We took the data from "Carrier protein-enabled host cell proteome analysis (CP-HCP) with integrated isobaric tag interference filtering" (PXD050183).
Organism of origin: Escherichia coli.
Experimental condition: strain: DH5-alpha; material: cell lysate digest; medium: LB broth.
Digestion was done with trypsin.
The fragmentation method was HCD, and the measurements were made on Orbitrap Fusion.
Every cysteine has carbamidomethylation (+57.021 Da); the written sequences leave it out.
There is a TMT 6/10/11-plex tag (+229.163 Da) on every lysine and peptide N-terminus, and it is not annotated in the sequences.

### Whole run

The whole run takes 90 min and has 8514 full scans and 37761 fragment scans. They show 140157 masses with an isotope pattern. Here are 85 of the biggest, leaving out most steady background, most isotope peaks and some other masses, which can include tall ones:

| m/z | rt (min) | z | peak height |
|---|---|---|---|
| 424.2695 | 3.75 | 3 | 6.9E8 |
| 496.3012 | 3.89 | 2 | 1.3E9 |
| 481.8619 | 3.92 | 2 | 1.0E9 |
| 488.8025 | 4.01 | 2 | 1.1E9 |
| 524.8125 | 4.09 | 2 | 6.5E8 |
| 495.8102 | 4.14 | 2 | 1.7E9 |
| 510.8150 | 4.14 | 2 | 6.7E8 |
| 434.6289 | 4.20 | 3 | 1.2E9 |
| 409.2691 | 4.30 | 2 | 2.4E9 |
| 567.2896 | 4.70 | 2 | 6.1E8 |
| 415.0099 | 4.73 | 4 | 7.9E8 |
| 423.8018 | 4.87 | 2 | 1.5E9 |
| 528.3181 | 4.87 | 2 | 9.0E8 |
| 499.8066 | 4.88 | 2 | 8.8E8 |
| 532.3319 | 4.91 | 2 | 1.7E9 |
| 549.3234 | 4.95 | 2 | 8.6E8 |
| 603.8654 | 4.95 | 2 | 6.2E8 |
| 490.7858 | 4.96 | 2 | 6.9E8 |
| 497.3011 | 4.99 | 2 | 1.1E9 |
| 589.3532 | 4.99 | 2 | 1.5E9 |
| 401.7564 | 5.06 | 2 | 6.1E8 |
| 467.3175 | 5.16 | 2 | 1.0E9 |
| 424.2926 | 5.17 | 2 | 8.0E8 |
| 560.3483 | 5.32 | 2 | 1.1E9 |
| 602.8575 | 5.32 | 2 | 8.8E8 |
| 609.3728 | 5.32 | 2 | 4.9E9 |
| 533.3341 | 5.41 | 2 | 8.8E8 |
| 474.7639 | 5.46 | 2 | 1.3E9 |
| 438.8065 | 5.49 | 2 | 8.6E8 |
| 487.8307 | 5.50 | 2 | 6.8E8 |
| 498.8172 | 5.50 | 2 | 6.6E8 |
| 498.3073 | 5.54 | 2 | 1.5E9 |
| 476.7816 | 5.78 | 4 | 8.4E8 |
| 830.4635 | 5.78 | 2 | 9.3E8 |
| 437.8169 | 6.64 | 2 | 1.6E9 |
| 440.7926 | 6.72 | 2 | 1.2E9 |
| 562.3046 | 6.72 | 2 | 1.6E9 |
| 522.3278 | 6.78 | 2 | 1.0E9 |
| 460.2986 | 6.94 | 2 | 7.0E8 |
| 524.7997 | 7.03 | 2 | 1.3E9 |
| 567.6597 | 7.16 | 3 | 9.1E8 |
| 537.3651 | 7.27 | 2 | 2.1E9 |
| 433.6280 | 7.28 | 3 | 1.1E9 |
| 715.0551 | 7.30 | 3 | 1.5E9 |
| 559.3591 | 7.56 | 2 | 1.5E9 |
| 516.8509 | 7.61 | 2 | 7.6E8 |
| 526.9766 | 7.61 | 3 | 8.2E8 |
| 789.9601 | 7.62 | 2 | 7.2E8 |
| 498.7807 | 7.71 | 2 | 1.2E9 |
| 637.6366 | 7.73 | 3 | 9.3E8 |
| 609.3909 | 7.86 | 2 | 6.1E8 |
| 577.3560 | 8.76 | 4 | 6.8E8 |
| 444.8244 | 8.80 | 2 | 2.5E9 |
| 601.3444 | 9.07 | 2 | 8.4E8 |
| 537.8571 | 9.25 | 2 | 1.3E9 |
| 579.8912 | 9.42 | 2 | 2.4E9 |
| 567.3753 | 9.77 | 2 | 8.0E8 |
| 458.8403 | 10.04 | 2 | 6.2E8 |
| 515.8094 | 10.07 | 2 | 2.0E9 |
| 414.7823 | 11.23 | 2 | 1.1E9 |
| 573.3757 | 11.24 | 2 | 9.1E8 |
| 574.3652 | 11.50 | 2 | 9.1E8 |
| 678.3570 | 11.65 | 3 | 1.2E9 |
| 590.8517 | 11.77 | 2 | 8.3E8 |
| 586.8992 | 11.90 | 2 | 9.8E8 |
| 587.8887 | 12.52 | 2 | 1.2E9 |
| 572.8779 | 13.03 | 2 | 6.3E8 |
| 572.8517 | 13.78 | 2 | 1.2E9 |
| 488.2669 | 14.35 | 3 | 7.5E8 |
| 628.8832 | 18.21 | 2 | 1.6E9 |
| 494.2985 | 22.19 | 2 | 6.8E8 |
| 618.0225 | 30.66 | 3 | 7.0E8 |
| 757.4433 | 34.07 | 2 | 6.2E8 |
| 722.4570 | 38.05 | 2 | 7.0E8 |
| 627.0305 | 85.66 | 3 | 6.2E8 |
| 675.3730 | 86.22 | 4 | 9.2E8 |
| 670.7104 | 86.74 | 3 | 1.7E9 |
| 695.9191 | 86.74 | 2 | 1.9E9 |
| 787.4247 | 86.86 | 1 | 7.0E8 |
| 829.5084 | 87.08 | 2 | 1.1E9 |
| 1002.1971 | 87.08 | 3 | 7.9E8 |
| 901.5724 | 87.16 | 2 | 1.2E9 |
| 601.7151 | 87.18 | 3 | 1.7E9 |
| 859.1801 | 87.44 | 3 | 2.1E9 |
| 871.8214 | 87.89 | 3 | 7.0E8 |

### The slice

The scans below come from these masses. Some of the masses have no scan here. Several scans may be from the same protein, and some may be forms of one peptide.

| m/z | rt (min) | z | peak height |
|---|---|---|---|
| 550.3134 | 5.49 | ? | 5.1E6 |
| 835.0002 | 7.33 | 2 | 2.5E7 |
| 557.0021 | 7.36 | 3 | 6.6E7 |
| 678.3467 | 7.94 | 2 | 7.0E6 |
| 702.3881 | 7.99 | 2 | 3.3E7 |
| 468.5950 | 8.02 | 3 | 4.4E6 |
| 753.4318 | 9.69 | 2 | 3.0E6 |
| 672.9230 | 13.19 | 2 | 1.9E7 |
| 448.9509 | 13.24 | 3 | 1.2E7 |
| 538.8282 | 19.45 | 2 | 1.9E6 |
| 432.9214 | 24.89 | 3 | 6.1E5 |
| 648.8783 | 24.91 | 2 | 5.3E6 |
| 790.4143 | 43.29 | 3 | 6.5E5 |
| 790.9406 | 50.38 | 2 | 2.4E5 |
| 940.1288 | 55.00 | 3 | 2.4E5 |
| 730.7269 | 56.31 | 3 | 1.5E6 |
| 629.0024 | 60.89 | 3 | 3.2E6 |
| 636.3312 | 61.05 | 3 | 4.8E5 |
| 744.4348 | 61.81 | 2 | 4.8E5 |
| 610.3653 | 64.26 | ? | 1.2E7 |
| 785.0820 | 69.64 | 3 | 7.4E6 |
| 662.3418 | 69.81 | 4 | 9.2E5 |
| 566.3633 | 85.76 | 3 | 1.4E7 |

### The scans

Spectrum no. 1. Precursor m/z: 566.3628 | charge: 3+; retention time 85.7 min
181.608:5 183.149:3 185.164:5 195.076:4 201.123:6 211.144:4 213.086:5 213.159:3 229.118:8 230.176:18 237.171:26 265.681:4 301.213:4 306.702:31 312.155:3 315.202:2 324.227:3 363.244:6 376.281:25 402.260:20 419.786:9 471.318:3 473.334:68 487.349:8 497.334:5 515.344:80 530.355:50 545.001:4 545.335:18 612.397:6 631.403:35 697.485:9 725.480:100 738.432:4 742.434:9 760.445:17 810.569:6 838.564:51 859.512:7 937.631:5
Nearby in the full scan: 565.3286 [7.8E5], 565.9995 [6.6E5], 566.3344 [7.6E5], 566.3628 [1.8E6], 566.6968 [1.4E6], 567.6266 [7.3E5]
Likeliest peptide: ATIPLLVETGPK [confident, 99%]
From: Flavohemoprotein (hmp, Q7ABK6)
Ion assignments:
* 237.171 = y2^2
* 265.681 = y3^2
* 301.213 = b1
* 376.281 = y1
* 402.260 = b2
* 473.334 = y2
* 487.349 = a3
* 497.334 = b3-18
* 515.344 = b3
* 530.355 = y3
* 612.397 = b4
* 631.403 = y4
* 697.485 = a5
* 725.480 = b5
* 742.434 = y5-18
* 760.445 = y5
* 810.569 = a6
* 838.564 = b6
* 859.512 = y6
* 937.631 = b7

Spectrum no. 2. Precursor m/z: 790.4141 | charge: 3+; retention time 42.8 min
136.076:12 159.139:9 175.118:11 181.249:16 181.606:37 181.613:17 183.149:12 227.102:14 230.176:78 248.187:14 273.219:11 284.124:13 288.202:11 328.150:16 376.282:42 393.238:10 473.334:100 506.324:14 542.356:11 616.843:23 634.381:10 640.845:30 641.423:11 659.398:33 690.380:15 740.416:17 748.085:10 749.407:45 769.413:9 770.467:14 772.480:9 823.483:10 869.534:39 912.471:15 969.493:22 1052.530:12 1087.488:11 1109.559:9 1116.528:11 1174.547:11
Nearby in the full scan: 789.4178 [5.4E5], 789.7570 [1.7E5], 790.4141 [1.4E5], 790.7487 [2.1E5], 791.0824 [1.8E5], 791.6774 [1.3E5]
Likeliest peptide: YLQDYGM[+15.9949]GPETPLGEPK [confident, 99%]
From: Fumarate reductase flavoprotein subunit (frdA, P00363)
Ion assignments:
* 136.076 = immonium Y
* 227.102 = int. PE
* 284.124 = int. GPE
* 328.150 = int. PET
* 376.282 = y1
* 393.238 = b1
* 473.334 = y2
* 506.324 = b2
* 634.381 = b3
* 659.398 = y4
* 749.407 = b4
* 772.480 = y5
* 869.534 = y6
* 912.471 = b5
* 969.493 = b6
* 1052.530 = b7-64
* 1109.559 = b8-64
* 1116.528 = b7

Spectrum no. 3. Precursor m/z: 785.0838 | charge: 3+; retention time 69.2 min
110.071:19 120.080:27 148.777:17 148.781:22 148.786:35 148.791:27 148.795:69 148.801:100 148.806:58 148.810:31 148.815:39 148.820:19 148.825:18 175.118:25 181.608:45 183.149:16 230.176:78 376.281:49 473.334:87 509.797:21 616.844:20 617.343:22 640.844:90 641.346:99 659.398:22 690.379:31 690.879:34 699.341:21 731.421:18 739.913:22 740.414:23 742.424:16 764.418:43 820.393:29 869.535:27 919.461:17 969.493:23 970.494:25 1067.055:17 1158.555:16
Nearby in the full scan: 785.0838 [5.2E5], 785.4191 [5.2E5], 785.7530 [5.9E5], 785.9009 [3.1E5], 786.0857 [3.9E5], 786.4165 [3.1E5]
Relative to scan 2, the neutral mass is about 15.99 Da lighter. The peaks in common include that scan's b6, y1, y2, y4 and y6.
Likeliest peptide: YLQDYGMGPETPLGEPK [probable, 90%]
From: Fumarate reductase flavoprotein subunit (frdA, P00363)
Ion assignments:
* 376.281 = y1
* 473.334 = y2
* 659.398 = y4
* 869.535 = y6
* 969.493 = b6
* 970.494 = b6 iso1

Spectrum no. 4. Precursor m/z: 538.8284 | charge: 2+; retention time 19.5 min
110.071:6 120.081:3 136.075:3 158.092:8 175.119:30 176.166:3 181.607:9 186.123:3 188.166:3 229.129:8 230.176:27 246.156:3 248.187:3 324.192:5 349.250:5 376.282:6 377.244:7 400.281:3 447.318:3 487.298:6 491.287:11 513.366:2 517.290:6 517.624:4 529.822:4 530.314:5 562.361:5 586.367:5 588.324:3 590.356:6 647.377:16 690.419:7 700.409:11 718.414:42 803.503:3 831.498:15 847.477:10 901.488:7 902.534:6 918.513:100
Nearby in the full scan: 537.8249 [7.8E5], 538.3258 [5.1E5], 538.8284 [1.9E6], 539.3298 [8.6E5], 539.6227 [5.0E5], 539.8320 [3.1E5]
Likeliest peptide: FNVGAIAR [confident, 99%]
From: Cytidine deaminase (cdd, P0ABF6)
Ion assignments:
* 120.081 = immonium F
* 158.092 = y1-17
* 175.119 = y1
* 229.129 = y2-17
* 246.156 = y2
* 349.250 = a1
* 377.244 = b1
* 487.298 = y5
* 491.287 = b2
* 529.822 = precursor-18^2
* 530.314 = precursor-17^2
* 562.361 = a3
* 586.367 = y6
* 590.356 = b3
* 647.377 = b4
* 690.419 = a5
* 700.409 = y7
* 718.414 = b5
* 803.503 = a6
* 831.498 = b6
* 902.534 = b7

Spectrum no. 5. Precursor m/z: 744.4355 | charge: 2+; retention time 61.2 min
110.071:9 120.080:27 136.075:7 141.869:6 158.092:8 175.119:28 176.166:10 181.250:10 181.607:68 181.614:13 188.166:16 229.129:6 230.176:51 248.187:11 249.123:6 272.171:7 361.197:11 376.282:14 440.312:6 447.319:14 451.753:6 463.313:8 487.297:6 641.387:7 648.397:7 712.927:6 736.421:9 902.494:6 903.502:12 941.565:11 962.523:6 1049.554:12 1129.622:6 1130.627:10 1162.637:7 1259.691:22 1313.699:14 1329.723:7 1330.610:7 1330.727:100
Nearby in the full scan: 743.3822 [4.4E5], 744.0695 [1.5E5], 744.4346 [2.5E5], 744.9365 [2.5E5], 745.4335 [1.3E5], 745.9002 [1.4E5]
Compared with scan 4, the neutral mass is about 411.21 Da heavier. Shared peaks include that scan's y1 and y5. Moved by the same mass: scan 4's b2 to 902.494 (b6 here), b5 to 1129.622 (b9 here).
Likeliest peptide: PLSNFNVGAIAR [confident, 99%]
From: Cytidine deaminase (cdd, P0ABF6)
Ion assignments:
* 120.080 = immonium F
* 158.092 = y1-17
* 175.119 = y1
* 229.129 = y2-17
* 440.312 = b2
* 487.297 = y5
* 641.387 = b4
* 902.494 = b6
* 1129.622 = b9

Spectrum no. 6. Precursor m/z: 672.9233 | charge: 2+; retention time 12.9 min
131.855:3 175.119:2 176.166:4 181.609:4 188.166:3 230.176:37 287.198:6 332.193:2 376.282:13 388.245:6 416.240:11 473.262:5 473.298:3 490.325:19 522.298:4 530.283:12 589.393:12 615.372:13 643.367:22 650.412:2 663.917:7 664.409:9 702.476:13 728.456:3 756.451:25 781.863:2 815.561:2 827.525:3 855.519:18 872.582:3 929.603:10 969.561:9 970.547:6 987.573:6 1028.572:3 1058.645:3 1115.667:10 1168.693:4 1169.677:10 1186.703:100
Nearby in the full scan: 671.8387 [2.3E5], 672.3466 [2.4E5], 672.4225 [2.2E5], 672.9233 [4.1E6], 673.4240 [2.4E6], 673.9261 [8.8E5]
Likeliest peptide: GEGGILVNK [confident, 99%]
From: Fumarate reductase flavoprotein subunit (frdA, P00363)
Ion assignments:
* 287.198 = b1
* 376.282 = y1
* 388.245 = a2
* 416.240 = b2
* 473.262 = b3
* 473.298 = y2-17
* 490.325 = y2
* 530.283 = b4
* 589.393 = y3
* 615.372 = a5
* 643.367 = b5
* 663.917 = precursor-18^2
* 664.409 = precursor-17^2
* 702.476 = y4
* 728.456 = a6
* 756.451 = b6
* 815.561 = y5
* 827.525 = a7
* 855.519 = b7
* 872.582 = y6
* 929.603 = y7
* 969.561 = b8
* 1058.645 = y8

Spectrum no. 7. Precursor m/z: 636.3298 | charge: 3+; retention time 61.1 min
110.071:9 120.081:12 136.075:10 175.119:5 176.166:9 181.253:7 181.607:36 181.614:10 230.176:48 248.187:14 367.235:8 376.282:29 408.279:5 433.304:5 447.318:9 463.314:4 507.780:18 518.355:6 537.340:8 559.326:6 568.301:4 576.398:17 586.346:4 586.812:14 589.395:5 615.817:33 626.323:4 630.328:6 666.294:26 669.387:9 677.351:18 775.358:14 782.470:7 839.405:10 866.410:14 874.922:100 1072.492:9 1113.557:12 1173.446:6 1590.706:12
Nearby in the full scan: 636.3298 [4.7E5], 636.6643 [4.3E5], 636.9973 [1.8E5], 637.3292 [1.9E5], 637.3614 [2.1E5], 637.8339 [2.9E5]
Likeliest peptide: GQFDSEGLMDLSK with a sodium ion in place of a proton (+21.982 Da) (unlocalised) [possible, 40%]
From: Flavohemoprotein (hmp, Q7ABK6), if the peptide is right
Ion assignments:
* 120.081 = immonium F
* 376.282 = y1
* 463.314 = y2
* 507.780 = y7^2
* 576.398 = y3
* 615.817 = y9^2
* 630.328 = precursor-18^3
* 677.351 = b4

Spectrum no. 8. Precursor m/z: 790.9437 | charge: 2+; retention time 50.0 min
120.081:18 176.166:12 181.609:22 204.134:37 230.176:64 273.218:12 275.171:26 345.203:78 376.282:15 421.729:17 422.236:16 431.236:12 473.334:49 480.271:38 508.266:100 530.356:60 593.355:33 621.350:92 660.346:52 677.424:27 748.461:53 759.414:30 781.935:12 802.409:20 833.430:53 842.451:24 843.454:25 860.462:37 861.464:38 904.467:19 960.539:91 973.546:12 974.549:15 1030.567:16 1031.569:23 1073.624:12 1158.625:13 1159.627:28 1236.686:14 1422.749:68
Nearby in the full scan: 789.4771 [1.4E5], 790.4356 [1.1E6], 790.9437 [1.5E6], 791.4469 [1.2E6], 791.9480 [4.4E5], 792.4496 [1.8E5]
Likeliest peptide: DYLPDAFGPK [confident, 99%]
From: Cytidine deaminase (cdd, P0ABF6)
Ion assignments:
* 120.081 = immonium F
* 345.203 = b1
* 376.282 = y1
* 473.334 = y2
* 480.271 = a2
* 508.266 = b2
* 530.356 = y3
* 593.355 = a3
* 621.350 = b3
* 677.424 = y4
* 748.461 = y5
* 781.935 = precursor-18^2
* 833.430 = b5
* 904.467 = b6
* 960.539 = y7
* 1073.624 = y8
* 1236.686 = y9

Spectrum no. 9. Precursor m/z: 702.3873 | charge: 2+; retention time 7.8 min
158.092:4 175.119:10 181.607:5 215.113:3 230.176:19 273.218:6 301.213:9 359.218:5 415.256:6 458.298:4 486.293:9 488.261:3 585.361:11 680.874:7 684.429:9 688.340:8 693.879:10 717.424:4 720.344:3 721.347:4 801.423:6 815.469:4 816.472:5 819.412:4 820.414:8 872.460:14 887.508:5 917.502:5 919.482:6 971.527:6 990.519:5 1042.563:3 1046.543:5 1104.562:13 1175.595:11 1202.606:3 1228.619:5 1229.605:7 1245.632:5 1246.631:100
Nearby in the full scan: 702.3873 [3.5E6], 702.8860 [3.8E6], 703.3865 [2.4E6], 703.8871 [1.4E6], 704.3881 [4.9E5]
Likeliest peptide: ANAVVMATGGAGR [confident, 99%]
From: Fumarate reductase flavoprotein subunit (frdA, P00363)
Ion assignments:
* 158.092 = y1-17
* 175.119 = y1
* 215.113 = y2-17
* 273.218 = a1
* 301.213 = b1
* 415.256 = b2
* 458.298 = a3
* 486.293 = b3
* 585.361 = b4
* 684.429 = b5
* 693.879 = precursor-17^2
* 720.344 = y8
* 801.423 = y9-18
* 815.469 = b6
* 819.412 = y9
* 971.527 = y11-18

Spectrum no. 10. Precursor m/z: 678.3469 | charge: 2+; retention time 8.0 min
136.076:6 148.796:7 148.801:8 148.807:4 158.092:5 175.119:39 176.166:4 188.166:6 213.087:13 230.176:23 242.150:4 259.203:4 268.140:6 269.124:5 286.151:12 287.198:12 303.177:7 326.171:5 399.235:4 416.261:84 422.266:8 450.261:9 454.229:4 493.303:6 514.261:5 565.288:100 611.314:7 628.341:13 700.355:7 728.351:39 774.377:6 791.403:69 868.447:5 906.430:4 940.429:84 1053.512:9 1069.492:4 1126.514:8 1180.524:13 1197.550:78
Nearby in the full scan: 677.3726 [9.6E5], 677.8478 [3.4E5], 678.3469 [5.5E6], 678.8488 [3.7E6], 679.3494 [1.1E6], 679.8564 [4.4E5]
Likeliest peptide: GYDYPDIQR [confident, 99%]
From: Cytidine deaminase (cdd, P0ABF6)
Ion assignments:
* 136.076 = immonium Y
* 158.092 = y1-17
* 175.119 = y1
* 213.087 = int. PD
* 242.150 = int. IQ
* 286.151 = y2-17
* 303.177 = y2
* 326.171 = int. PDI
* 399.235 = y3-17
* 416.261 = y3
* 454.229 = int. PDIQ
* 514.261 = y4-17
* 611.314 = y5-17
* 628.341 = y5
* 728.351 = b4
* 774.377 = y6-17
* 791.403 = y6
* 906.430 = y7
* 940.429 = b6
* 1053.512 = b7
* 1069.492 = y8

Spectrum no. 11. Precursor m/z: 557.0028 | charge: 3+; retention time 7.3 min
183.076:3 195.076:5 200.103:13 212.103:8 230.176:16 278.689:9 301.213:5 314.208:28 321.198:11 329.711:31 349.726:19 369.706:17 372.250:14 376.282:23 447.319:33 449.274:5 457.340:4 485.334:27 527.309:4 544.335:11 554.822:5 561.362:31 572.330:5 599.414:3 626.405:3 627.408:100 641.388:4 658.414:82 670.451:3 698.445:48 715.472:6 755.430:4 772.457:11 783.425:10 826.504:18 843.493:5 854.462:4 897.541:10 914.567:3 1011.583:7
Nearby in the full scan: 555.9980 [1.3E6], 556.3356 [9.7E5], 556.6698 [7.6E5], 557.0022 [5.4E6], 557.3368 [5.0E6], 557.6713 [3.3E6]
Likeliest peptide: AAIAAAQANPNAK [confident, 99%]
From: Fumarate reductase flavoprotein subunit (frdA, P00363)
Ion assignments:
* 200.103 = int. AQ
* 212.103 = int. NP
* 301.213 = b1
* 321.198 = y4-17^2
* 329.711 = y4^2
* 372.250 = b2
* 376.282 = y1
* 447.319 = y2
* 457.340 = a3
* 485.334 = b3
* 544.335 = y3-17
* 561.362 = y3
* 599.414 = a5
* 627.408 = b5
* 641.388 = y4-17
* 658.414 = y4
* 670.451 = a6
* 698.445 = b6
* 755.430 = y5-17
* 772.457 = y5
* 826.504 = b7
* 843.493 = y6
* 897.541 = b8
* 1011.583 = b9

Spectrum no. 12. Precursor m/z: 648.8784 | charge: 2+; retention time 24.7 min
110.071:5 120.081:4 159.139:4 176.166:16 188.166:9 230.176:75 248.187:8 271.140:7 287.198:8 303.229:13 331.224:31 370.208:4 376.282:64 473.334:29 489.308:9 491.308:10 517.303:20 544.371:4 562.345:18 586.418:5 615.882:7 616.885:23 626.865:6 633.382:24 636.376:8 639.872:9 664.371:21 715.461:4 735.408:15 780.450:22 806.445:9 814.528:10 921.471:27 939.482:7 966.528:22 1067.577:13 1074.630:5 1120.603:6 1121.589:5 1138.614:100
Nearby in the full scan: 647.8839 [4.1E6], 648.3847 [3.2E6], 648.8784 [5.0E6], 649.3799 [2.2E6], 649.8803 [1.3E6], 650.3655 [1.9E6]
Likeliest peptide: TWFAADK [confident, 99%]
From: Fumarate reductase flavoprotein subunit (frdA, P00363)
Ion assignments:
* 120.081 = immonium F
* 303.229 = a1
* 331.224 = b1
* 376.282 = y1
* 489.308 = a2
* 491.308 = y2
* 517.303 = b2
* 562.345 = y3
* 633.382 = y4
* 636.376 = a3
* 639.872 = precursor-18^2
* 664.371 = b3
* 735.408 = b4
* 780.450 = y5
* 806.445 = b5
* 921.471 = b6
* 966.528 = y6

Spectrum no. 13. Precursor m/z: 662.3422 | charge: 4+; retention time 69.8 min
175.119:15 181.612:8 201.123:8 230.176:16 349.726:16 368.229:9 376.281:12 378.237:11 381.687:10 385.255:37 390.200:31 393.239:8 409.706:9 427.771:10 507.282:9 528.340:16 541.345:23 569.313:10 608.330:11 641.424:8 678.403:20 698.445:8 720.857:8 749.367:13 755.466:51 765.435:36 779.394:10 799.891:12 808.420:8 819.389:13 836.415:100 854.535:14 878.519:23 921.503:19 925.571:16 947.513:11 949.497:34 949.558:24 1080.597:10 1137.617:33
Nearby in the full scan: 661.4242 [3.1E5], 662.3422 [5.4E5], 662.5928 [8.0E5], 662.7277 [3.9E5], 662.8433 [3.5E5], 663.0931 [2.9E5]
Likeliest peptide: YNTNGGIVTGDGMGMALSHGVPLR [confident, 99%]
From: Fumarate reductase flavoprotein subunit (frdA, P00363)
Ion assignments:
* 175.119 = y1
* 201.123 = int. VT
* 368.229 = y3-17
* 385.255 = y3
* 541.345 = y5
* 569.313 = y11^2
* 678.403 = y6
* 720.857 = y14^2
* 749.367 = y15^2
* 765.435 = y7
* 779.394 = b5
* 799.891 = y16^2
* 819.389 = b6-17
* 836.415 = b6
* 878.519 = y8
* 921.503 = a7
* 949.497 = b7
* 949.558 = y9
* 1080.597 = y10
* 1137.617 = y11

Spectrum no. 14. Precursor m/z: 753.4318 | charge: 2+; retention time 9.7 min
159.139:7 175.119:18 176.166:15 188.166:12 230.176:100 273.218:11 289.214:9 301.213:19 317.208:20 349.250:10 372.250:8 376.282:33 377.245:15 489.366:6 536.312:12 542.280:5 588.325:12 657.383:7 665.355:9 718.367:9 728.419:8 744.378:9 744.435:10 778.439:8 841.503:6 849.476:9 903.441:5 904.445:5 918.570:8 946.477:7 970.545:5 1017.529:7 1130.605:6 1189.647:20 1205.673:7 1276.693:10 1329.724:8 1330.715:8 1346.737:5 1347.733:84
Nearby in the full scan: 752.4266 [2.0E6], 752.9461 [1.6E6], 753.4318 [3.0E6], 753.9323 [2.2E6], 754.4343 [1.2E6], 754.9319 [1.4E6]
Likeliest peptide: SPSGVALECK [confident, 99%]
From: Cytidine deaminase (cdd, P0ABF6)
Ion assignments:
* 289.214 = a1
* 317.208 = b1
* 376.282 = y1
* 536.312 = y2
* 657.383 = b5
* 665.355 = y3
* 728.419 = b6
* 778.439 = y4
* 841.503 = b7
* 849.476 = y5
* 970.545 = b8
* 1189.647 = y9

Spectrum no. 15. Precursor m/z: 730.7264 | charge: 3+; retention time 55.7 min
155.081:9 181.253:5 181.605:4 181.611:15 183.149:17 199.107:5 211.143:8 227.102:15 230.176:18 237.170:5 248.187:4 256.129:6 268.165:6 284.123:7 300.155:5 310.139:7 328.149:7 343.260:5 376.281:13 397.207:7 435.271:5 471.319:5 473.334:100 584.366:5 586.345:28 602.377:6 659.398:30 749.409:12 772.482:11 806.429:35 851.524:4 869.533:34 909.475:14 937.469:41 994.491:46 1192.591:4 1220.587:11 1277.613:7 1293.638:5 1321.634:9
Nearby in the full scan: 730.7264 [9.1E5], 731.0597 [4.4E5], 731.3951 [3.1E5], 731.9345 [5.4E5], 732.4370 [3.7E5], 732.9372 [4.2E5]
Relative to scan 3, the neutral mass is about 163.07 Da lighter. Recurring here: scan 3's y1, y2, y4 and y6. Shifted by that mass: scan 3's b6 to 806.429 (b5 here).
Likeliest peptide: LQDYGMGPETPLGEPK [confident, 99%]
From: Fumarate reductase flavoprotein subunit (frdA, P00363)
Ion assignments:
* 155.081 = int. GP
* 199.107 = int. TP
* 237.170 = y2^2
* 268.165 = int. PLG
* 343.260 = b1
* 376.281 = y1
* 435.271 = y6^2
* 471.319 = b2
* 473.334 = y2
* 584.366 = y3-18
* 586.345 = b3
* 602.377 = y3
* 659.398 = y4
* 749.409 = b4
* 772.482 = y5
* 806.429 = b5
* 851.524 = y6-18
* 869.533 = y6
* 909.475 = a6
* 937.469 = b6
* 994.491 = b7
* 1192.591 = a9
* 1220.587 = b9
* 1293.638 = a10
* 1321.634 = b10

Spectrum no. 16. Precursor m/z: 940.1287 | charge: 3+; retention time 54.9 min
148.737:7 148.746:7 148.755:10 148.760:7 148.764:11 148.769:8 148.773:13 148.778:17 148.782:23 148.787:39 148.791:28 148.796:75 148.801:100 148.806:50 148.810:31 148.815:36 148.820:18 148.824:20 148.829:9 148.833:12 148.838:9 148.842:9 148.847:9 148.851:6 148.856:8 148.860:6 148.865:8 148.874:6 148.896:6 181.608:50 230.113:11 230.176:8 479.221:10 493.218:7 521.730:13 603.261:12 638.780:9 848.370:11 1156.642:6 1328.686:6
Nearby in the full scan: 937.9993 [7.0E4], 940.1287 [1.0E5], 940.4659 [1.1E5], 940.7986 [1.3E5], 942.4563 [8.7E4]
Likeliest peptide: MDEQDHGYALTGDALSQAAIAAANR [probable, 85%]
From: Cytidine deaminase (cdd, P0ABF6)
Ion assignments:
* 493.218 = b6^2
* 521.730 = b7^2
* 603.261 = b8^2
* 638.780 = b9^2
* 848.370 = b5
* 1156.642 = y12
* 1328.686 = y14

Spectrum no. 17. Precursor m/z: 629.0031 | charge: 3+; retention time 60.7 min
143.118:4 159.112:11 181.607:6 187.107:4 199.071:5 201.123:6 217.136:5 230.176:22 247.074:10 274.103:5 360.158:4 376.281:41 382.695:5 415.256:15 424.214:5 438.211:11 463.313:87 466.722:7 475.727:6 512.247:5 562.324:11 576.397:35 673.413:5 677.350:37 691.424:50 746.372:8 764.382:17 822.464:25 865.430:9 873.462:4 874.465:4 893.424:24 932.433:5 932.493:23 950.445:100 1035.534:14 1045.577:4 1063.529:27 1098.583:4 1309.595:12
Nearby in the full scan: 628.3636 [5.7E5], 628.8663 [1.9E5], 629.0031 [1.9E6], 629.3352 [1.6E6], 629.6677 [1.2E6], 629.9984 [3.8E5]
Likeliest peptide: GQFDSEGLMDLSK [confident, 99%]
From: Flavohemoprotein (hmp, Q7ABK6)
Ion assignments:
* 201.123 = int. LS
* 247.074 = int. MD
* 274.103 = int. SEG
* 376.281 = y1
* 415.256 = b2
* 463.313 = y2
* 562.324 = b3
* 576.397 = y3
* 673.413 = y4-18
* 677.350 = b4
* 691.424 = y4
* 746.372 = b5-18
* 764.382 = b5
* 822.464 = y5
* 865.430 = a6
* 893.424 = b6
* 932.433 = b7-18
* 950.445 = b7
* 1035.534 = a8
* 1063.529 = b8
* 1309.595 = b10

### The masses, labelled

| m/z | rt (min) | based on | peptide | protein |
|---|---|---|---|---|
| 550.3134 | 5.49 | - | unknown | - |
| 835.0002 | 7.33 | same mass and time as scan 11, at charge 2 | AAIAAAQANPNAK | frdA |
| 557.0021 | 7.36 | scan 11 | AAIAAAQANPNAK | frdA |
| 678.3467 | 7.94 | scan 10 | GYDYPDIQR | cdd |
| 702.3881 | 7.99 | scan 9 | ANAVVMATGGAGR | frdA |
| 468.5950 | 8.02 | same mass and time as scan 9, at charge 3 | ANAVVMATGGAGR | frdA |
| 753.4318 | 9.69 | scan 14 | SPSGVALECK | cdd |
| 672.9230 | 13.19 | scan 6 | GEGGILVNK | frdA |
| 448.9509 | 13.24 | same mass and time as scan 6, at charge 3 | GEGGILVNK | frdA |
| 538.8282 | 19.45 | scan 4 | FNVGAIAR | cdd |
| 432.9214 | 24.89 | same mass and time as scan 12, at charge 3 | TWFAADK | frdA |
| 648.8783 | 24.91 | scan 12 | TWFAADK | frdA |
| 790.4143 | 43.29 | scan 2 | YLQDYGM[+15.9949]GPETPLGEPK | frdA |
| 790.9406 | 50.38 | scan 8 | DYLPDAFGPK | cdd |
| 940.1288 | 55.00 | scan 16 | MDEQDHGYALTGDALSQAAIAAANR | cdd |
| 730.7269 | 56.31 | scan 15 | LQDYGMGPETPLGEPK | frdA |
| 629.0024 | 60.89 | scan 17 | GQFDSEGLMDLSK | hmp |
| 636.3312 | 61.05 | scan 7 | GQFDSEGLMDLSK with a sodium ion in place of a proton (+21.982 Da) (unlocalised) (only a guess) | hmp, if the peptide is right |
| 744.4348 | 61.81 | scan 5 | PLSNFNVGAIAR | cdd |
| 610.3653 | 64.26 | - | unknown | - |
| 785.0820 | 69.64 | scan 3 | YLQDYGMGPETPLGEPK | frdA |
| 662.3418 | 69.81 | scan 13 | YNTNGGIVTGDGMGMALSHGVPLR | frdA |
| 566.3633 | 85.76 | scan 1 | ATIPLLVETGPK | hmp |

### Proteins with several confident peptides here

- Scans 1 and 17: 2 peptides of Flavohemoprotein (hmp, Q7ABK6). These scans cover residues 12-23 and 335-347 of its 396 residues. Scan 7 may belong here too.
- Scans 2, 3, 6, 9, 11, 12, 13 and 15: 7 peptides of Fumarate reductase flavoprotein subunit (frdA, P00363). These scans cover residues 20-32, 125-131, 186-198, 202-225, 250-258 and 263-279 of its 602 residues.
- Scans 4, 5, 8, 10, 14 and 16: 6 peptides of Cytidine deaminase (cdd, P0ABF6). These scans cover residues 67-78, 159-168, 177-201, 209-218 and 251-259 of its 294 residues.